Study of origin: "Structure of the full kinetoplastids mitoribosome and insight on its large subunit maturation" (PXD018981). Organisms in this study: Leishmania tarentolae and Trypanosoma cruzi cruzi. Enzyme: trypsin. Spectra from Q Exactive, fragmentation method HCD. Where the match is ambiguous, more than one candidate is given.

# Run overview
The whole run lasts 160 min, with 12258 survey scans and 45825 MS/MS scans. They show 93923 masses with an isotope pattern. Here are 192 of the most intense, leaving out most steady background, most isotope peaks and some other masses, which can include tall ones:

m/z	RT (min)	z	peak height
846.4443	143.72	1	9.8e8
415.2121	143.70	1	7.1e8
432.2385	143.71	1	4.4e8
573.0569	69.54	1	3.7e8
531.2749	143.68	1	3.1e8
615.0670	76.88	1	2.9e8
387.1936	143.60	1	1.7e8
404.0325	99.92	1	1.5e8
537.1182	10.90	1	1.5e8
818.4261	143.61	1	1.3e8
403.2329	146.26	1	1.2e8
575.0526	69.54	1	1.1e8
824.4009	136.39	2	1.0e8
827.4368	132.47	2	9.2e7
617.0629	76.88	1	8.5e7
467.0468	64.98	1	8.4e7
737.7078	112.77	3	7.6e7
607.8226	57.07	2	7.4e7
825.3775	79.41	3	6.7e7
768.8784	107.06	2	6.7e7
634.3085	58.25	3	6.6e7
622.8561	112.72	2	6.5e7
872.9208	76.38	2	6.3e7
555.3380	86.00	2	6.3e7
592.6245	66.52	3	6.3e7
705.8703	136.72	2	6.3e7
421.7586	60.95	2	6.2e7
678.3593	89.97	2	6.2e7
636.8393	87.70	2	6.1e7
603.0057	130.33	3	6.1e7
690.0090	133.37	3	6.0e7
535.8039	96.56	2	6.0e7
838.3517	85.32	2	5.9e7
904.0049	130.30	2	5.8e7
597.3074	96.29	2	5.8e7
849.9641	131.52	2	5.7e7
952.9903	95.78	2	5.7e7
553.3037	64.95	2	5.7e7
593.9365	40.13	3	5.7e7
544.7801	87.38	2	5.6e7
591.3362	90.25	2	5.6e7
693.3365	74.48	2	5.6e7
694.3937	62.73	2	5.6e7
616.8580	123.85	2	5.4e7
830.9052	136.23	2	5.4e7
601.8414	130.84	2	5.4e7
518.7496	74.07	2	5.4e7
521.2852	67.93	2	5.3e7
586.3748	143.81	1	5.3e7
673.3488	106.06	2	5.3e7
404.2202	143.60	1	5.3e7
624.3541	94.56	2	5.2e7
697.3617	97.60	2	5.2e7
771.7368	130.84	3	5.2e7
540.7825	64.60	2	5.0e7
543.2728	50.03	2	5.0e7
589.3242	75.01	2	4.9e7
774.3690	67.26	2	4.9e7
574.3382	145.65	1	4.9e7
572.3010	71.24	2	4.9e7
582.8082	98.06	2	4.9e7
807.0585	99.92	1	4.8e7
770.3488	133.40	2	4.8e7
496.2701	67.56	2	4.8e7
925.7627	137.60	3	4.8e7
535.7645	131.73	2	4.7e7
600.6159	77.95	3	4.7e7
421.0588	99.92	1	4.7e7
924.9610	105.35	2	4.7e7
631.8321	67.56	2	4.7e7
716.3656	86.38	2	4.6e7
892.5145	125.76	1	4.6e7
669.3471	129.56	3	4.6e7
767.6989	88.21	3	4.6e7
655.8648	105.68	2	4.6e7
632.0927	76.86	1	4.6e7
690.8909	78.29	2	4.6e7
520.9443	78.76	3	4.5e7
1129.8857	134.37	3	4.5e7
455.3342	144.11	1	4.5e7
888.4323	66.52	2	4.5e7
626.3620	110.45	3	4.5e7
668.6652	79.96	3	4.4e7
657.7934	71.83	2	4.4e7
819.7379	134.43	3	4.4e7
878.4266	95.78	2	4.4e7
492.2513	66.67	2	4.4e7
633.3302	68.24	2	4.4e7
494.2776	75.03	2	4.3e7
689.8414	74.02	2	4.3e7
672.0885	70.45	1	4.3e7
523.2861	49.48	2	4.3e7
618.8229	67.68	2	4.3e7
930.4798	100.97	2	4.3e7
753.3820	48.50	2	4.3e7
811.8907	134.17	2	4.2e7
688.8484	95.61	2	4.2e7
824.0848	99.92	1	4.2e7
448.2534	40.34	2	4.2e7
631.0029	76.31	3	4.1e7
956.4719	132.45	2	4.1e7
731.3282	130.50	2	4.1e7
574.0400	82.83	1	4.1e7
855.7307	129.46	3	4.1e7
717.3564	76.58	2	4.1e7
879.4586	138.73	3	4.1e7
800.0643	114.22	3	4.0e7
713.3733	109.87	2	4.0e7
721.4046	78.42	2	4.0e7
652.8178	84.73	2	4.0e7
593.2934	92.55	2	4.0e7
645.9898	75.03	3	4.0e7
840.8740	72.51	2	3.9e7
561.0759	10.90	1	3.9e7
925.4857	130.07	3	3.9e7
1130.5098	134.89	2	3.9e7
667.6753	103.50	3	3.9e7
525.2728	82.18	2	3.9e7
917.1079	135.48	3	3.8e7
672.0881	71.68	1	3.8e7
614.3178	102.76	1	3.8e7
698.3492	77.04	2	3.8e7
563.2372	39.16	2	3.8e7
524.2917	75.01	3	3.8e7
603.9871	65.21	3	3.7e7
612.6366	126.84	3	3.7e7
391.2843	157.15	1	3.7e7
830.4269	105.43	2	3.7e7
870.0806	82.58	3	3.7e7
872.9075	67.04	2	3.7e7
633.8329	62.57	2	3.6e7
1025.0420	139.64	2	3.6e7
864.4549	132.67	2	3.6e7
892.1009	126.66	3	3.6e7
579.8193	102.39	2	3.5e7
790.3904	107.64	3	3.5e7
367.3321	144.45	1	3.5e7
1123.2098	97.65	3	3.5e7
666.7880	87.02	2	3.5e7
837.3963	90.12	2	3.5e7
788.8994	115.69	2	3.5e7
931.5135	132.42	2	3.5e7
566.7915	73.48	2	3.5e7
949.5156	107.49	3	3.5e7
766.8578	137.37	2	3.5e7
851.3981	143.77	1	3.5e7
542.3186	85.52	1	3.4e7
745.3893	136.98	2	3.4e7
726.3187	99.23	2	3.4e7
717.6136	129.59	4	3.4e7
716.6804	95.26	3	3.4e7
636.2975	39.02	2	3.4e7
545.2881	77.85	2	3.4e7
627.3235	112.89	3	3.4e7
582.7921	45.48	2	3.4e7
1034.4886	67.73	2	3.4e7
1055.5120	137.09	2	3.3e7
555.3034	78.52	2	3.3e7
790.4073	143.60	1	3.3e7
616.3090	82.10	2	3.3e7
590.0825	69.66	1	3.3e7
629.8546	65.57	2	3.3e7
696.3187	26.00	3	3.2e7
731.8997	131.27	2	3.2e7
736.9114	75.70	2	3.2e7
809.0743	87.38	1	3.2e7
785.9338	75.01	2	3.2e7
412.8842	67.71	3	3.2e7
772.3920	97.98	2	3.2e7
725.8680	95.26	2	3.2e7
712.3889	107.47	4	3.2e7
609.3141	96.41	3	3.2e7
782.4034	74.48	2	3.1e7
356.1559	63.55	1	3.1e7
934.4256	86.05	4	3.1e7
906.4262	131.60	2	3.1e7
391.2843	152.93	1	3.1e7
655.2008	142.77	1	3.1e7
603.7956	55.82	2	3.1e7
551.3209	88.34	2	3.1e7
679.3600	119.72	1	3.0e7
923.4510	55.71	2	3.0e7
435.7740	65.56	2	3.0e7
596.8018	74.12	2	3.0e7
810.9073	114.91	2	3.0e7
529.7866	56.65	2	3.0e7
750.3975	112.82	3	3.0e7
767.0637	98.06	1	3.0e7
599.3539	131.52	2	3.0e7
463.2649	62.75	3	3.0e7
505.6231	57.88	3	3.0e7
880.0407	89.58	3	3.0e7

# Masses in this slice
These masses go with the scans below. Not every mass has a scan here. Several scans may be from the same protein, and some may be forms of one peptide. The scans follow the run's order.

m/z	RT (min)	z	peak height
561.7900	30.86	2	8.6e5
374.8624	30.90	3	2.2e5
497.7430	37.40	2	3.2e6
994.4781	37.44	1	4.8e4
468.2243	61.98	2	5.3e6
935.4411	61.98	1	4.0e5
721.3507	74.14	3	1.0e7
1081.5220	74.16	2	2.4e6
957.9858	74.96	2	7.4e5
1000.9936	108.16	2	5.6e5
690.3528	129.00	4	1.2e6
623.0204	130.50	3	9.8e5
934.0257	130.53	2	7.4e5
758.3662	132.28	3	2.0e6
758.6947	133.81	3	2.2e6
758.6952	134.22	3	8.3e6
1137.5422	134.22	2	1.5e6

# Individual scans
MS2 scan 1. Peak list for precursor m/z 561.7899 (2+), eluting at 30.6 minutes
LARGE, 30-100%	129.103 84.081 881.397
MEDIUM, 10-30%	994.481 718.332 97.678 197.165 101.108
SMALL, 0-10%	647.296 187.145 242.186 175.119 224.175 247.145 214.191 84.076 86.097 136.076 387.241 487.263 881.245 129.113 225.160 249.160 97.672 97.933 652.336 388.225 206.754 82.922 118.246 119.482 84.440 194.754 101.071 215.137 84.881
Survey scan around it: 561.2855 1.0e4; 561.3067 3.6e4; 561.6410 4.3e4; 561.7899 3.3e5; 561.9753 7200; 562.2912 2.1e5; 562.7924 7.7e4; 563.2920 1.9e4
Annotated peaks: 175.12 y1; 487.26 y4; 647.30 y5; 718.33 y6; 881.40 y7; 994.48 y8; 242.19 b2; 224.18 b2-H2O; 225.16 b2-NH3; 387.24 b3-H2O; 388.23 b3-NH3; 101.11 a1; 214.19 a2; 84.08 K-NH3 immonium; 86.10 L/I immonium; 101.07 Q immonium; 129.11 R immonium; 136.08 Y immonium
Putative IDs:
  KLYAC(cam)SPQR (99%)
From: [acyl-carrier-protein] S-malonyltransferase (LtaPh_3535100, A0A640KTC9)

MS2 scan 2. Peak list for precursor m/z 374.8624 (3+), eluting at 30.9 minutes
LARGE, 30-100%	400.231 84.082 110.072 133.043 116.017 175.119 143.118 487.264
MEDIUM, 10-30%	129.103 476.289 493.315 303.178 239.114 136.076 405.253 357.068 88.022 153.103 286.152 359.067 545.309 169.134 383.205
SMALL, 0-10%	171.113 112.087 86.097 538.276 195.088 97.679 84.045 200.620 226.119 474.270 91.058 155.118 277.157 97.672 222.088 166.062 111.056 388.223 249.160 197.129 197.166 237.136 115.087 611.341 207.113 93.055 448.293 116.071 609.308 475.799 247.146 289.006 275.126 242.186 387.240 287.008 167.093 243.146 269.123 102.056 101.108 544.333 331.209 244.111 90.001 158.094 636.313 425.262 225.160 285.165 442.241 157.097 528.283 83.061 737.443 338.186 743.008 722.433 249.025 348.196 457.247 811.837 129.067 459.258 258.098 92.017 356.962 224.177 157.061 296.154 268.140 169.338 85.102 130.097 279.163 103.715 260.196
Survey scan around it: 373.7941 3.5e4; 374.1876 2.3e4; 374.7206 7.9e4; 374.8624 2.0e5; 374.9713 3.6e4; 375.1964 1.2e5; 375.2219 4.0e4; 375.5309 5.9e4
The same neutral mass as scan 1, at another charge and at about the same time. Recurring here: that scan's b2, y1 and y4.
Annotated peaks: 175.12 y1; 303.18 y2; 400.23 y3; 200.62 y3^2; 487.26 y4; 242.19 b2; 405.25 b3; 476.29 b4; 636.31 b5; 158.09 y1-NH3; 285.17 y2-H2O; 286.15 y2-NH3; 383.21 y3-NH3; 224.18 b2-H2O; 225.16 b2-NH3; 387.24 b3-H2O; 388.22 b3-NH3; 459.26 b4-NH3; 101.11 a1; 448.29 a4; 84.05 Q-NH3 immonium; 84.08 K-NH3 immonium; 86.10 L/I immonium; 112.09 R-NH3 immonium; 133.04 C(cam) immonium; 136.08 Y immonium
Putative IDs:
  KLYAC(cam)SPQR (99%)
From: [acyl-carrier-protein] S-malonyltransferase (LtaPh_3535100, A0A640KTC9)

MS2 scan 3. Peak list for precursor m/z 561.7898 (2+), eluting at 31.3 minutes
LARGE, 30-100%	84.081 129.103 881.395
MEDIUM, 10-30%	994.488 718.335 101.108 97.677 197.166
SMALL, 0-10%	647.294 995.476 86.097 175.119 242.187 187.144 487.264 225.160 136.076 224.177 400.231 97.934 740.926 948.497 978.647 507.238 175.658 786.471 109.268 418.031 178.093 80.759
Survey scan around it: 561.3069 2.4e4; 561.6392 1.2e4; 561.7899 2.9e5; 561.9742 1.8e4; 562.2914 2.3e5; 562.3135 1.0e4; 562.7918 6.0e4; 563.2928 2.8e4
Same precursor as scan 1. Recurring here: scan 1's b2, y1, y4, y5, y6, y7 and y8.
Annotated peaks: 175.12 y1; 400.23 y3; 487.26 y4; 647.29 y5; 718.34 y6; 881.40 y7; 994.49 y8; 242.19 b2; 224.18 b2-H2O; 225.16 b2-NH3; 101.11 a1; 84.08 K-NH3 immonium; 86.10 L/I immonium; 136.08 Y immonium
Putative IDs:
  KLYAC(cam)SPQR (99%)
From: [acyl-carrier-protein] S-malonyltransferase (LtaPh_3535100, A0A640KTC9)

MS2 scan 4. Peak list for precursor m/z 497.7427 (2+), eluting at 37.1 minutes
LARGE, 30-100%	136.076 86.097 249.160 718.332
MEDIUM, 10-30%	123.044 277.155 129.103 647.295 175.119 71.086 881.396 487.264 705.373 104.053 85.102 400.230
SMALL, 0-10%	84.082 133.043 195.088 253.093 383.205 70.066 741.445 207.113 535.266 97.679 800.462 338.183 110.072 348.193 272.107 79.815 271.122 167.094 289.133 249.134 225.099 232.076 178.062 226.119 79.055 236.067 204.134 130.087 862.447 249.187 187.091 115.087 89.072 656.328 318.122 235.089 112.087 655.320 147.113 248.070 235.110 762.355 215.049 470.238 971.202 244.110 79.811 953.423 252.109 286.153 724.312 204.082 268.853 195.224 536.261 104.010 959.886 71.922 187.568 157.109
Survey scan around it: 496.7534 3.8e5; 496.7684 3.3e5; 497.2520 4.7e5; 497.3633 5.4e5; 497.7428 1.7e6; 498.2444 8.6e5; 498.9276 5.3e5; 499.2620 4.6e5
Relative to scan 3, the neutral mass is about 128.09 Da lighter. The peaks in common include scan 3's y1, y3, y4, y5, y6 and y7.
Annotated peaks: 175.12 y1; 400.23 y3; 487.26 y4; 647.30 y5; 718.33 y6; 881.40 y7; 277.16 b2; 348.19 b3; 157.11 y1-H2O; 286.15 y2-NH3; 383.21 y3-NH3; 470.24 y4-NH3; 249.16 a2; 204.08 internal AC(cam)-CO; 207.11 internal YA-CO; 226.12 internal PQ; 232.08 internal AC(cam); 235.11 internal YA; 248.07 internal C(cam)S; 70.07 P immonium; 86.10 L/I immonium; 112.09 R-NH3 immonium; 133.04 C(cam) immonium; 136.08 Y immonium
Putative IDs:
  LYAC(cam)SPQR (99%)
From: [acyl-carrier-protein] S-malonyltransferase (LtaPh_3535100, A0A640KTC9)

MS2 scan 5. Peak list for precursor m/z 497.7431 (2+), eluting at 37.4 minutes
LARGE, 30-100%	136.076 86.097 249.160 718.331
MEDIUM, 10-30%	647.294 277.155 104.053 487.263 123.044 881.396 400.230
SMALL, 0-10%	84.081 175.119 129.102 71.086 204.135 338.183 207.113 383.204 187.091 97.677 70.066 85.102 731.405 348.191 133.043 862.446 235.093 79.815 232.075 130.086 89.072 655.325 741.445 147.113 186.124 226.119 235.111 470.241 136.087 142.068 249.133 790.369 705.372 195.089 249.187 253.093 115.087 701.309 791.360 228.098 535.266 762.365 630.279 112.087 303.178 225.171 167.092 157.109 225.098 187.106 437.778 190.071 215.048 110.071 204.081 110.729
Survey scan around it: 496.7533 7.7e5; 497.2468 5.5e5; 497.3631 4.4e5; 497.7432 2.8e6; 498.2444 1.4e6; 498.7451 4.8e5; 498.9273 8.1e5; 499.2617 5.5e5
Same precursor as scan 4 and at about the same time. Shared peaks include scan 4's b2, b3, y1, y3, y4, y5, y6 and y7.
Annotated peaks: 175.12 y1; 303.18 y2; 400.23 y3; 487.26 y4; 647.29 y5; 718.33 y6; 881.40 y7; 277.16 b2; 348.19 b3; 157.11 y1-H2O; 383.20 y3-NH3; 470.24 y4-NH3; 701.31 y6-NH3; 249.16 a2; 204.08 internal AC(cam)-CO; 226.12 internal PQ; 232.08 internal AC(cam); 70.07 P immonium; 86.10 L/I immonium; 112.09 R-NH3 immonium; 133.04 C(cam) immonium; 136.08 Y immonium
Putative IDs:
  LYAC(cam)SPQR (99%)
From: [acyl-carrier-protein] S-malonyltransferase (LtaPh_3535100, A0A640KTC9)

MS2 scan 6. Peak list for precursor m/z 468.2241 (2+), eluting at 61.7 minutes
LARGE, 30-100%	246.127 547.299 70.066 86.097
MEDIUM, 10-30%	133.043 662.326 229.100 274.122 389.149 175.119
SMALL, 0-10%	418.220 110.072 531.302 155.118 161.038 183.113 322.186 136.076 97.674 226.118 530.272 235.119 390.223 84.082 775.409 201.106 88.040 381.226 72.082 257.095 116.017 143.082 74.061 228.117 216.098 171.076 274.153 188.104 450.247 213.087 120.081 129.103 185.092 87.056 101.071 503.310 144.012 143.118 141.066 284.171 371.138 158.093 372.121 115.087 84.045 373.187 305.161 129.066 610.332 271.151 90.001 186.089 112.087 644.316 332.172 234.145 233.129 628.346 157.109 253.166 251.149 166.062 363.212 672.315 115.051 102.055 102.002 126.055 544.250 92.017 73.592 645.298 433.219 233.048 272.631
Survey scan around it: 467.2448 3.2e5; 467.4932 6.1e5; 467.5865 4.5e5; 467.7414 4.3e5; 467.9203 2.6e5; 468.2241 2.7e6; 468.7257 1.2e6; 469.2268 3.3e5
Annotated peaks: 175.12 y1; 322.19 y2; 450.25 y3; 547.30 y4; 274.15 y4^2; 662.33 y5; 775.41 y6; 274.12 b2; 389.15 b3; 157.11 y1-H2O; 158.09 y1-NH3; 305.16 y2-NH3; 433.22 y3-NH3; 530.27 y4-NH3; 644.32 y5-H2O; 645.30 y5-NH3; 371.14 b3-H2O; 133.04 a1; 246.13 a2; 185.09 internal DP-CO; 213.09 internal DP; 226.12 internal PQ; 373.19 internal PQF; 70.07 P immonium; 84.05 Q-NH3 immonium; 86.10 L/I immonium; 88.04 D immonium; 101.07 Q immonium; 112.09 R-NH3 immonium; 120.08 F immonium
Putative IDs:
  C(cam)LDPQFR (99%)
From: [acyl-carrier-protein] S-malonyltransferase (LtaPh_3535100, A0A640KTC9)

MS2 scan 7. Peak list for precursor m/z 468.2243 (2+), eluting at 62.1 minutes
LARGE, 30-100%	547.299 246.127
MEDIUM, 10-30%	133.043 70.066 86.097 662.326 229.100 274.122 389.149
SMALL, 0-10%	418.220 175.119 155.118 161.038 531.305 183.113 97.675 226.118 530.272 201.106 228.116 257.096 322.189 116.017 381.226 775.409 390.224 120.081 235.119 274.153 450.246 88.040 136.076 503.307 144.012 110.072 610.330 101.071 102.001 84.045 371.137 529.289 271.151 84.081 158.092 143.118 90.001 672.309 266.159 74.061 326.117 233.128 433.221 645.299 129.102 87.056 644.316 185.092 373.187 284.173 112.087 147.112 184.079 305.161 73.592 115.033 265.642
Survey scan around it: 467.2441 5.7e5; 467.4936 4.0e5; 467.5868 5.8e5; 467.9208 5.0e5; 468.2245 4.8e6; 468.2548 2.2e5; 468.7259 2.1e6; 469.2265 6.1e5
The same precursor as scan 6 and at about the same time. Recurring here: scan 6's b3, y1, y2, y3, y4, y4^2, y5 and y6.
Annotated peaks: 175.12 y1; 322.19 y2; 450.25 y3; 547.30 y4; 274.15 y4^2; 662.33 y5; 775.41 y6; 274.12 b2; 389.15 b3; 158.09 y1-NH3; 305.16 y2-NH3; 433.22 y3-NH3; 529.29 y4-H2O; 530.27 y4-NH3; 265.64 y4-NH3^2; 644.32 y5-H2O; 645.30 y5-NH3; 371.14 b3-H2O; 133.04 a1; 246.13 a2; 226.12 internal PQ; 373.19 internal PQF; 70.07 P immonium; 84.05 Q-NH3 immonium; 86.10 L/I immonium; 88.04 D immonium; 101.07 Q immonium; 112.09 R-NH3 immonium; 120.08 F immonium
Putative IDs:
  C(cam)LDPQFR (99%)
From: [acyl-carrier-protein] S-malonyltransferase (LtaPh_3535100, A0A640KTC9)

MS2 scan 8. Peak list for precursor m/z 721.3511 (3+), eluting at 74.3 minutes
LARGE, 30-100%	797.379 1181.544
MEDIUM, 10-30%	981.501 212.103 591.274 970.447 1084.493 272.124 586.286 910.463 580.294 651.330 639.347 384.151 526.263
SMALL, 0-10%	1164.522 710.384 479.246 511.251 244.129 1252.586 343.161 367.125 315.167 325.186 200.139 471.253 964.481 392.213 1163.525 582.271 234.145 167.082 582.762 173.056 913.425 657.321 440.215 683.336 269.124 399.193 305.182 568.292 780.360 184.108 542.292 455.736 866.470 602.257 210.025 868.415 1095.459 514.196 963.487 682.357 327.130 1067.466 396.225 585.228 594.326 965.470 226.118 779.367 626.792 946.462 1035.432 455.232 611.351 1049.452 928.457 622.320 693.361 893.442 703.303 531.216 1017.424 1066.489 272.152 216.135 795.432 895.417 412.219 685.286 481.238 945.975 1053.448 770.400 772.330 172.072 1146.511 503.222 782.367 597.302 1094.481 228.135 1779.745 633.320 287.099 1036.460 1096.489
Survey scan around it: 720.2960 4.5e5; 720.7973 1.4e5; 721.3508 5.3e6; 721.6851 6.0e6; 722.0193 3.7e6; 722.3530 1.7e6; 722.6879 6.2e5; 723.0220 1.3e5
Annotated peaks: 234.15 y2; 305.18 y3; 392.21 y4; 479.25 y5; 580.29 y6; 651.33 y7; 913.43 y9; 970.45 y10; 1084.49 y11; 1181.54 y12; 591.27 y12^2; 1252.59 y13; 626.79 y13^2; 173.06 b2; 272.12 b3; 343.16 b4; 471.25 b5; 586.29 b6; 683.34 b7; 797.38 b8; 399.19 b8^2; 910.46 b9; 455.74 b9^2; 981.50 b10; 216.14 y2-H2O; 633.32 y7-H2O; 895.42 y9-H2O; 1066.49 y11-H2O; 1067.47 y11-NH3; 1163.53 y12-H2O; 1164.52 y12-NH3; 582.27 y12-H2O^2; 582.76 y12-NH3^2; 779.37 b8-H2O; 780.36 b8-NH3; 893.44 b9-NH3; 963.49 b10-H2O; 964.48 b10-NH3; 244.13 a3; 315.17 a4; 172.07 internal NG; 184.11 internal PN-CO; 200.14 internal AK; 212.10 internal PN; 228.14 internal NI; 269.12 internal PNG; 287.10 internal NGD; 325.19 internal PNI; 327.13 internal DPN; 384.15 internal PNGD; 396.23 internal PNIA; 412.22 internal AKDP; 440.22 internal DPNI; 531.22 internal PNGDF; 602.26 internal PNGDFA
Putative IDs:
  DGVAKDPNIAPNGDFATSSASK (99%)
From: [acyl-carrier-protein] S-malonyltransferase (LtaPh_3535100, A0A640KTC9)

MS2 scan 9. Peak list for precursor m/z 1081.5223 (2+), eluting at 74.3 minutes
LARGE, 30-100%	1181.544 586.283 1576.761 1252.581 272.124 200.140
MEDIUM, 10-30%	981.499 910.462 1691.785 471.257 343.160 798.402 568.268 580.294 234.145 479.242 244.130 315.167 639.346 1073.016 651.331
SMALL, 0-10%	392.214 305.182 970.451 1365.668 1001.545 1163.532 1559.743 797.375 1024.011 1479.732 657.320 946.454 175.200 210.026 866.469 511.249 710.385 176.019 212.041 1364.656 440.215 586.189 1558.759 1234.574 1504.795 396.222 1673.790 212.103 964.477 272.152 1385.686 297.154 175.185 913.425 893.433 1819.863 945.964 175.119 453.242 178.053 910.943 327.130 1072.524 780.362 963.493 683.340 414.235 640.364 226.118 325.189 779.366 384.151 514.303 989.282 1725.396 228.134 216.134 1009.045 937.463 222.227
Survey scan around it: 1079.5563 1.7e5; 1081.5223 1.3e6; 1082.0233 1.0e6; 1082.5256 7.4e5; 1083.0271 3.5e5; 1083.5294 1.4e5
The same neutral mass as scan 8, in a different charge state and at about the same time. Recurring here: scan 8's y4, y5, y6, y7, y9, y10, y12 and y13.
Annotated peaks: 234.15 y2; 305.18 y3; 392.21 y4; 479.24 y5; 580.29 y6; 651.33 y7; 798.40 y8; 913.43 y9; 970.45 y10; 1181.54 y12; 1252.58 y13; 1365.67 y14; 1576.76 y16; 1691.79 y17; 945.96 y19^2; 1024.01 y21^2; 272.12 b3; 343.16 b4; 471.26 b5; 586.28 b6; 683.34 b7; 797.38 b8; 910.46 b9; 981.50 b10; 1364.66 b14; 216.13 y2-H2O; 1163.53 y12-H2O; 1234.57 y13-H2O; 1558.76 y16-H2O; 1559.74 y16-NH3; 1673.79 y17-H2O; 453.24 b5-H2O; 568.27 b6-H2O; 779.37 b8-H2O; 893.43 b9-NH3; 963.49 b10-H2O; 964.48 b10-NH3; 244.13 a3; 315.17 a4; 1072.52 prec-H2O^2; 1073.02 prec-NH3^2; 200.14 internal AK; 212.10 internal PN; 228.13 internal NI; 325.19 internal PNI; 327.13 internal DPN; 384.15 internal PNGD; 396.22 internal PNIA; 414.24 internal VAKD; 440.22 internal DPNI
Putative IDs:
  DGVAKDPNIAPNGDFATSSASK (99%)
From: [acyl-carrier-protein] S-malonyltransferase (LtaPh_3535100, A0A640KTC9)

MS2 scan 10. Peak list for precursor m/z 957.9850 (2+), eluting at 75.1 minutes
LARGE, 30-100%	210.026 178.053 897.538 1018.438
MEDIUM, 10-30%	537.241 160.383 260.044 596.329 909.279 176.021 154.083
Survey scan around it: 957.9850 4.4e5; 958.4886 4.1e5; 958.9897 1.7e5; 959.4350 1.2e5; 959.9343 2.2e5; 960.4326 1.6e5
Annotated peaks: 897.54 y8; 1018.44 b9
Putative IDs:
  GLLMEQAC(cam)DGIPRGNRK (60%)
  other (40%)
From: [acyl-carrier-protein] S-malonyltransferase (LtaPh_3535100, A0A640KTC9), if the peptide is right

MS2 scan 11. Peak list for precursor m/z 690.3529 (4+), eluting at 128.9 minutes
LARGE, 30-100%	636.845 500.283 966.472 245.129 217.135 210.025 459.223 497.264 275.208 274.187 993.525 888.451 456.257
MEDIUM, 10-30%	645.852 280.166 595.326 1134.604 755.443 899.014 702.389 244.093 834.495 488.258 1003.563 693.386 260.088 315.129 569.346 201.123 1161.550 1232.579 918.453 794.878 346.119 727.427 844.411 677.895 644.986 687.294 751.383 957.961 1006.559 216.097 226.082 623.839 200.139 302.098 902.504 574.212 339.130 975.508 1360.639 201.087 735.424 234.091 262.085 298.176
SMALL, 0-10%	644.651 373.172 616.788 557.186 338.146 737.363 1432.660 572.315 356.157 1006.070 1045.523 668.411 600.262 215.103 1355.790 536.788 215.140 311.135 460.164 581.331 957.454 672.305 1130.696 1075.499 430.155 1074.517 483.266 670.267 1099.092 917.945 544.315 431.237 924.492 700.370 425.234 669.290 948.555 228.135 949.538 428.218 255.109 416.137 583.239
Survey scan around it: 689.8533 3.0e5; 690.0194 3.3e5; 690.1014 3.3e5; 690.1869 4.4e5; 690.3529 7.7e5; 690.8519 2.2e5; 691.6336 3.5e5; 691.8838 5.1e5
Annotated peaks: 275.21 y2; 1130.70 y10; 677.90 y12^2; 727.43 y13^2; 834.50 y15^2; 899.01 y16^2; 948.56 y17^2; 1006.07 y18^2; 1099.09 y20^2; 346.12 b3
Putative IDs:
  ANC(cam)TNGEDVETLVSHALTSVRIDKK via the M+1 peak (90%)
From: [acyl-carrier-protein] S-malonyltransferase (LtaPh_3535100, A0A640KTC9)

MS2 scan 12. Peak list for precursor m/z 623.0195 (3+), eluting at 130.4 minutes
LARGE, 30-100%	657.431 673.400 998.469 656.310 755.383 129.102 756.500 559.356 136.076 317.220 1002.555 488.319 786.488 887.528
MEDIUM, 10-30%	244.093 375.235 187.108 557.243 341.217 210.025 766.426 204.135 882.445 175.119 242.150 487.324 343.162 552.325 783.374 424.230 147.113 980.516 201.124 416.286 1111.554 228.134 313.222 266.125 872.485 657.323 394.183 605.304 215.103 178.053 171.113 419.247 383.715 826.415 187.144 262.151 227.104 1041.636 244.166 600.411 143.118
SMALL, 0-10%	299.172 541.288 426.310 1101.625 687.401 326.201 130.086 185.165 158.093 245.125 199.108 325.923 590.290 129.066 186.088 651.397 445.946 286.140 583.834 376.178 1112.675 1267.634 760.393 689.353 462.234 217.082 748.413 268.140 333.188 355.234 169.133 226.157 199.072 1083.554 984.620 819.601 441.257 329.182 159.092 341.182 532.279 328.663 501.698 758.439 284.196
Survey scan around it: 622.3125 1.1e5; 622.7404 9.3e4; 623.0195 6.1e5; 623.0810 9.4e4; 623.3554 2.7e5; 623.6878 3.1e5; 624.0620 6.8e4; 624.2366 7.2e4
Annotated peaks: 147.11 y1; 204.14 y2; 317.22 y3; 416.29 y4; 487.32 y5; 244.17 y5^2; 600.41 y6; 657.43 y7; 756.50 y8; 984.62 y10; 1041.64 y11; 1112.68 y12; 266.13 b2; 394.18 b3; 557.24 b4; 656.31 b5; 328.66 b5^2; 755.38 b6; 826.42 b7; 998.47 b9; 1111.55 b10; 1267.63 b12; 129.10 y1-H2O; 130.09 y1-NH3; 187.11 y2-NH3; 376.18 b3-H2O; 1083.55 a10; 228.13 internal VAG; 242.15 internal GLA; 244.09 internal AGD; 284.20 internal LAV; 286.14 internal GDL; 341.22 internal VGLA; 343.16 internal VAGD; 136.08 Y immonium
Putative IDs:
  HQQYVVAGDLVGLAVLGK (99%)
From: [acyl-carrier-protein] S-malonyltransferase (LtaPh_3535100, A0A640KTC9)
Likely interfering peptide: EVRWPDVINAAVQIEK (3+, m/z 623.01): 687.40 y6; 758.44 y7; 783.37 b6; 872.49 y8; 882.45 b7

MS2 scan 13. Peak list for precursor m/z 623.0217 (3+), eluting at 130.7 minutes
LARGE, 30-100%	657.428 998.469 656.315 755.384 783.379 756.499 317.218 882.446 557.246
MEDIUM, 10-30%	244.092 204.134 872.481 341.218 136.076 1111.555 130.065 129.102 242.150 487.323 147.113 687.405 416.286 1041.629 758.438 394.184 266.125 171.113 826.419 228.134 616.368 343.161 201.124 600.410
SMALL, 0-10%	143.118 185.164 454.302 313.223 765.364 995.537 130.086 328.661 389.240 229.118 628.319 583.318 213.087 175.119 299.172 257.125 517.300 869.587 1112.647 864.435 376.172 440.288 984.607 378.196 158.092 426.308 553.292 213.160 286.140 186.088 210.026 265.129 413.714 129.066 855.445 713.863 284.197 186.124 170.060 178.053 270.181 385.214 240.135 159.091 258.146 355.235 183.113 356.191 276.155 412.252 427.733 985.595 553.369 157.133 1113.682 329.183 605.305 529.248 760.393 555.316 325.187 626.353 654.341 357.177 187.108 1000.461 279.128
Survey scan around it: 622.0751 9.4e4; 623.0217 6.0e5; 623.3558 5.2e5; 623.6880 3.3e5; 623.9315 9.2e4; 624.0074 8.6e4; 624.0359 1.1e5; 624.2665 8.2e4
Same precursor as scan 12 and at about the same time. The peaks in common include that scan's y3, y4, y5, y6, y7, y8, y10 and y11.
Annotated peaks: 147.11 y1; 204.13 y2; 317.22 y3; 416.29 y4; 487.32 y5; 600.41 y6; 657.43 y7; 756.50 y8; 869.59 y9; 984.61 y10; 1041.63 y11; 266.13 b2; 394.18 b3; 557.25 b4; 279.13 b4^2; 656.32 b5; 328.66 b5^2; 755.38 b6; 378.20 b6^2; 826.42 b7; 413.71 b7^2; 998.47 b9; 1111.56 b10; 129.10 y1-H2O; 130.09 y1-NH3; 186.12 y2-H2O; 187.11 y2-NH3; 376.17 b3-H2O; 529.25 a4; 628.32 a5; 129.07 internal AG; 143.12 internal VA-CO; 171.11 internal VA; 185.16 internal LV-CO; 213.16 internal LV; 228.13 internal VAG; 242.15 internal GLA; 244.09 internal AGD; 257.13 internal QQ; 270.18 internal VVA; 284.20 internal LAV; 286.14 internal GDL; 341.22 internal VGLA; 343.16 internal VAGD; 357.18 internal AGDL; 136.08 Y immonium
Putative IDs:
  HQQYVVAGDLVGLAVLGK (99%)
From: [acyl-carrier-protein] S-malonyltransferase (LtaPh_3535100, A0A640KTC9)
Likely interfering peptide: EVRWPDVINAAVQIEK (3+, m/z 623.01): 229.12 b2; 276.16 y2; 389.24 y3; 517.30 y4; 616.37 y5; 687.41 y6; 758.44 y7; 783.38 b6; 872.48 y8; 882.45 b7; 995.54 b8

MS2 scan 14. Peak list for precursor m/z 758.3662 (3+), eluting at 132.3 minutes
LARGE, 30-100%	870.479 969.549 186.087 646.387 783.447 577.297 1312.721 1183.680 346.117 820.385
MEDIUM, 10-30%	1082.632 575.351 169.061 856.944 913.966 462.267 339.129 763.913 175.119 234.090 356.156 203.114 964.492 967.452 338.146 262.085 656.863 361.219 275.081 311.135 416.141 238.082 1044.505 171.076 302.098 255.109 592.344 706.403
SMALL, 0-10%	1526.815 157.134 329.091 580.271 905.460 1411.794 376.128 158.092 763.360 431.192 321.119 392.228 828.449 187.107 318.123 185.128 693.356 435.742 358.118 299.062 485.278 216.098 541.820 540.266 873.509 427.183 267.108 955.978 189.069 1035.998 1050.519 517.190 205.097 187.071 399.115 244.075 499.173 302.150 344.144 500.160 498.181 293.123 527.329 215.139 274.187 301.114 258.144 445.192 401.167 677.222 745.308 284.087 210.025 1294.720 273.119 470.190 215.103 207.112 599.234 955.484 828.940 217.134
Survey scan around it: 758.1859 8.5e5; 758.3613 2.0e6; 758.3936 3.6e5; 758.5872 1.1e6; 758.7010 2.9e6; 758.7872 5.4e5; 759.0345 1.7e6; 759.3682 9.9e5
Annotated peaks: 175.12 y1; 274.19 y2; 361.22 y3; 462.27 y4; 575.35 y5; 646.39 y6; 783.45 y7; 392.23 y7^2; 870.48 y8; 435.74 y8^2; 969.55 y9; 485.28 y9^2; 1082.63 y10; 541.82 y10^2; 1183.68 y11; 592.34 y11^2; 1312.72 y12; 656.86 y12^2; 1411.79 y13; 706.40 y13^2; 1526.82 y14; 763.91 y14^2; 856.94 y16^2; 913.97 y17^2; 964.49 y18^2; 1044.51 y19^2; 186.09 b2; 346.12 b3; 1294.72 y12-H2O; 905.46 y17-NH3^2; 955.48 y18-H2O^2; 955.98 y18-NH3^2; 1036.00 y19-NH3^2; 169.06 b2-NH3; 329.09 b3-NH3; 158.09 a2; 318.12 a3; 187.07 internal GE; 187.11 internal VS; 215.10 internal DV; 215.14 internal TL; 216.10 internal TN; 234.09 internal C(cam)T-CO; 244.08 internal C(cam)T-H2O; 255.11 internal TNG-H2O; 262.09 internal C(cam)T; 273.12 internal TNG; 275.08 internal NC(cam); 284.09 internal GED-H2O; 301.11 internal NGE; 302.10 internal GED; 344.14 internal EDV; 358.12 internal NC(cam)T-H2O; 376.13 internal NC(cam)T; 401.17 internal GEDV; 416.14 internal NGED; 445.19 internal DVET
Putative IDs:
  ANC(cam)TNGEDVETLVSHALTSVR (99%)
From: [acyl-carrier-protein] S-malonyltransferase (LtaPh_3535100, A0A640KTC9)
Likely interfering peptide: ALEEHIQSAAYKELHRPALTTSAMGLFGGEPGFEK (5+, m/z 757.99): 185.13 b2; 577.30 y5; 580.27 b5; 693.36 b6; 763.36 y7; 820.39 y8; 967.45 y9; 1050.52 b10

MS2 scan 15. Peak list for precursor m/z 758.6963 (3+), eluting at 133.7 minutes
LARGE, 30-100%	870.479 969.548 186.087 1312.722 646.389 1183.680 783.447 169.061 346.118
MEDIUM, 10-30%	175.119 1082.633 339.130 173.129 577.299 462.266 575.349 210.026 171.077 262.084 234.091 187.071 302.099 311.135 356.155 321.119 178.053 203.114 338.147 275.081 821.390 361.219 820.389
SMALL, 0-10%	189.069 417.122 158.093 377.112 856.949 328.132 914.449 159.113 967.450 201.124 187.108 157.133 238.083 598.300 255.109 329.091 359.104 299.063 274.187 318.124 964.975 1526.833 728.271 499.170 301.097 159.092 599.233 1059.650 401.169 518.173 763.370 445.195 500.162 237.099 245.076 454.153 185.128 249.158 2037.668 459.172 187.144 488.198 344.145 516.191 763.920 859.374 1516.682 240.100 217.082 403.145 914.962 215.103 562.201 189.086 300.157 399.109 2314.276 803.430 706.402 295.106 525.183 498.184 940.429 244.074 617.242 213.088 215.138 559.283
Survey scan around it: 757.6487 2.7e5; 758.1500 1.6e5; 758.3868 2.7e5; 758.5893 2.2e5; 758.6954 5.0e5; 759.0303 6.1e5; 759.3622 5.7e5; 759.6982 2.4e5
Compared with scan 14, the neutral mass is about 0.99 Da heavier. Shared peaks include scan 14's y9, y10, y11, y12, y13^2, y14, y14^2 and y16^2. Moved by the same mass, divided by the ion's charge: that scan's y17^2 to 914.45, y18^2 to 964.98.
Annotated peaks: 175.12 y1; 274.19 y2; 361.22 y3; 462.27 y4; 575.35 y5; 646.39 y6; 783.45 y7; 870.48 y8; 969.55 y9; 1082.63 y10; 1183.68 y11; 1312.72 y12; 706.40 y13^2; 1526.83 y14; 763.92 y14^2; 856.95 y16^2; 914.45 y17^2; 964.98 y18^2; 186.09 b2; 346.12 b3; 169.06 b2-NH3; 329.09 b3-NH3; 158.09 a2; 318.12 a3; 157.13 internal AL-CO; 159.11 internal VS-CO; 171.08 internal TS-H2O; 185.13 internal AL; 187.07 internal GE; 187.11 internal VS; 187.14 internal TL-CO; 189.09 internal TS; 215.10 internal DV; 215.14 internal TL; 217.08 internal TN(deam); 234.09 internal C(cam)T-CO; 244.07 internal C(cam)T-H2O; 245.08 internal ED; 262.08 internal C(cam)T; 275.08 internal NC(cam); 302.10 internal N(deam)GE; 344.15 internal EDV; 359.10 internal C(cam)TN(deam)-H2O; 377.11 internal C(cam)TN(deam); 401.17 internal GEDV; 403.15 internal TN(deam)GE; 445.20 internal DVET
Putative IDs:
  ANC(cam)TN(deam)GEDVETLVSHALTSVR (99%)
From: [acyl-carrier-protein] S-malonyltransferase (LtaPh_3535100, A0A640KTC9)

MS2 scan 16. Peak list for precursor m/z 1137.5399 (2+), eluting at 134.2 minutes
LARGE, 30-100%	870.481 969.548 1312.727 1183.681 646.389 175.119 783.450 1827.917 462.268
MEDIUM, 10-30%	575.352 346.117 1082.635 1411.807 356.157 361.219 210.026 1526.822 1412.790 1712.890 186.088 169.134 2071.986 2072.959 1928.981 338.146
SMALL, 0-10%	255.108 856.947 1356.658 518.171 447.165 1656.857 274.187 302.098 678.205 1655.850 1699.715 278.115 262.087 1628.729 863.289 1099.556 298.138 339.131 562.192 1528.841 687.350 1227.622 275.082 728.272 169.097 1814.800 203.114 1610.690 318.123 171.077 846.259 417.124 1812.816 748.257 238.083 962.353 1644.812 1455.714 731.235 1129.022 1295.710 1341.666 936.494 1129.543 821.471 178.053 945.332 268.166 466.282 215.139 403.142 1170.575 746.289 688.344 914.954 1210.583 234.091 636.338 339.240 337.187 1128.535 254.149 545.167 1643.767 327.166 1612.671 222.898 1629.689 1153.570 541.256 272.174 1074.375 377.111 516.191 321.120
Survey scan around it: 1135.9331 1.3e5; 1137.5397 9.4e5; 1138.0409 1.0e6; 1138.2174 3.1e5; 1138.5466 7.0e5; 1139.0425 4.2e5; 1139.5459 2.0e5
Same neutral mass as scan 15, in a different charge state and at about the same time. Shared peaks include that scan's y7, y8, y9, y10, y11, y12, y14 and y16^2.
Annotated peaks: 175.12 y1; 274.19 y2; 361.22 y3; 462.27 y4; 575.35 y5; 646.39 y6; 783.45 y7; 870.48 y8; 969.55 y9; 1082.64 y10; 1183.68 y11; 1312.73 y12; 1411.81 y13; 1526.82 y14; 1655.85 y15; 1712.89 y16; 856.95 y16^2; 1827.92 y17; 186.09 b2; 346.12 b3; 447.17 b4; 562.19 b5; 748.26 b7; 863.29 b8; 962.35 b9; 1699.72 b16; 1812.82 b17; 1295.71 y12-NH3; 2071.99 y19-NH3; 545.17 b5-NH3; 731.24 b7-NH3; 846.26 b8-NH3; 945.33 b9-NH3; 1074.38 b10-NH3; 1610.69 b15-H2O; 318.12 a3; 1128.54 prec-H2O^2; 1129.02 prec-NH3^2; 215.14 internal TL; 234.09 internal C(cam)T-CO; 262.09 internal C(cam)T; 275.08 internal NC(cam); 302.10 internal N(deam)GE; 377.11 internal C(cam)TN(deam); 417.12 internal N(deam)GED; 1656.86 y15 M+1
Putative IDs:
  ANC(cam)TN(deam)GEDVETLVSHALTSVR (99%)
From: [acyl-carrier-protein] S-malonyltransferase (LtaPh_3535100, A0A640KTC9)

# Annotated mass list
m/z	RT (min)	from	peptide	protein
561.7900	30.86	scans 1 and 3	KLYAC(cam)SPQR	[acyl-carrier-protein] S-malonyltransferase (A0A640KTC9)
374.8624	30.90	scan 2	KLYAC(cam)SPQR	[acyl-carrier-protein] S-malonyltransferase (A0A640KTC9)
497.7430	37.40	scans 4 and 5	LYAC(cam)SPQR	[acyl-carrier-protein] S-malonyltransferase (A0A640KTC9)
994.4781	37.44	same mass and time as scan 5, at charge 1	LYAC(cam)SPQR	[acyl-carrier-protein] S-malonyltransferase (A0A640KTC9)
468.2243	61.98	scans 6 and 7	C(cam)LDPQFR	[acyl-carrier-protein] S-malonyltransferase (A0A640KTC9)
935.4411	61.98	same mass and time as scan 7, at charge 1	C(cam)LDPQFR	[acyl-carrier-protein] S-malonyltransferase (A0A640KTC9)
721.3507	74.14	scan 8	DGVAKDPNIAPNGDFATSSASK	[acyl-carrier-protein] S-malonyltransferase (A0A640KTC9)
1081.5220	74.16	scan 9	DGVAKDPNIAPNGDFATSSASK	[acyl-carrier-protein] S-malonyltransferase (A0A640KTC9)
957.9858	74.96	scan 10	GLLMEQAC(cam)DGIPRGNRK (uncertain)	[acyl-carrier-protein] S-malonyltransferase (A0A640KTC9), if the peptide is right
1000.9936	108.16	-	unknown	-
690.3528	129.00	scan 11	ANC(cam)TNGEDVETLVSHALTSVRIDKK via the M+1 peak	[acyl-carrier-protein] S-malonyltransferase (A0A640KTC9)
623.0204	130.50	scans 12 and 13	HQQYVVAGDLVGLAVLGK	[acyl-carrier-protein] S-malonyltransferase (A0A640KTC9)
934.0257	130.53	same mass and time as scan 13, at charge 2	HQQYVVAGDLVGLAVLGK	[acyl-carrier-protein] S-malonyltransferase (A0A640KTC9)
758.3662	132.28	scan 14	ANC(cam)TNGEDVETLVSHALTSVR	[acyl-carrier-protein] S-malonyltransferase (A0A640KTC9)
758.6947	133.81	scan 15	ANC(cam)TN(deam)GEDVETLVSHALTSVR	[acyl-carrier-protein] S-malonyltransferase (A0A640KTC9)
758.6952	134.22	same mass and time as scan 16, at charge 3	ANC(cam)TN(deam)GEDVETLVSHALTSVR	[acyl-carrier-protein] S-malonyltransferase (A0A640KTC9)
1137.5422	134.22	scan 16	ANC(cam)TN(deam)GEDVETLVSHALTSVR	[acyl-carrier-protein] S-malonyltransferase (A0A640KTC9)

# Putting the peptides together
- Scans 1, 2, 3, 4, 5, 6, 7, 8, 9, 11, 12, 13, 14, 15 and 16: 7 peptides of [acyl-carrier-protein] S-malonyltransferase (LtaPh_3535100, A0A640KTC9). These scans cover residues 179-187 and 228-299 of its 532 residues. Scan 10 may belong here too.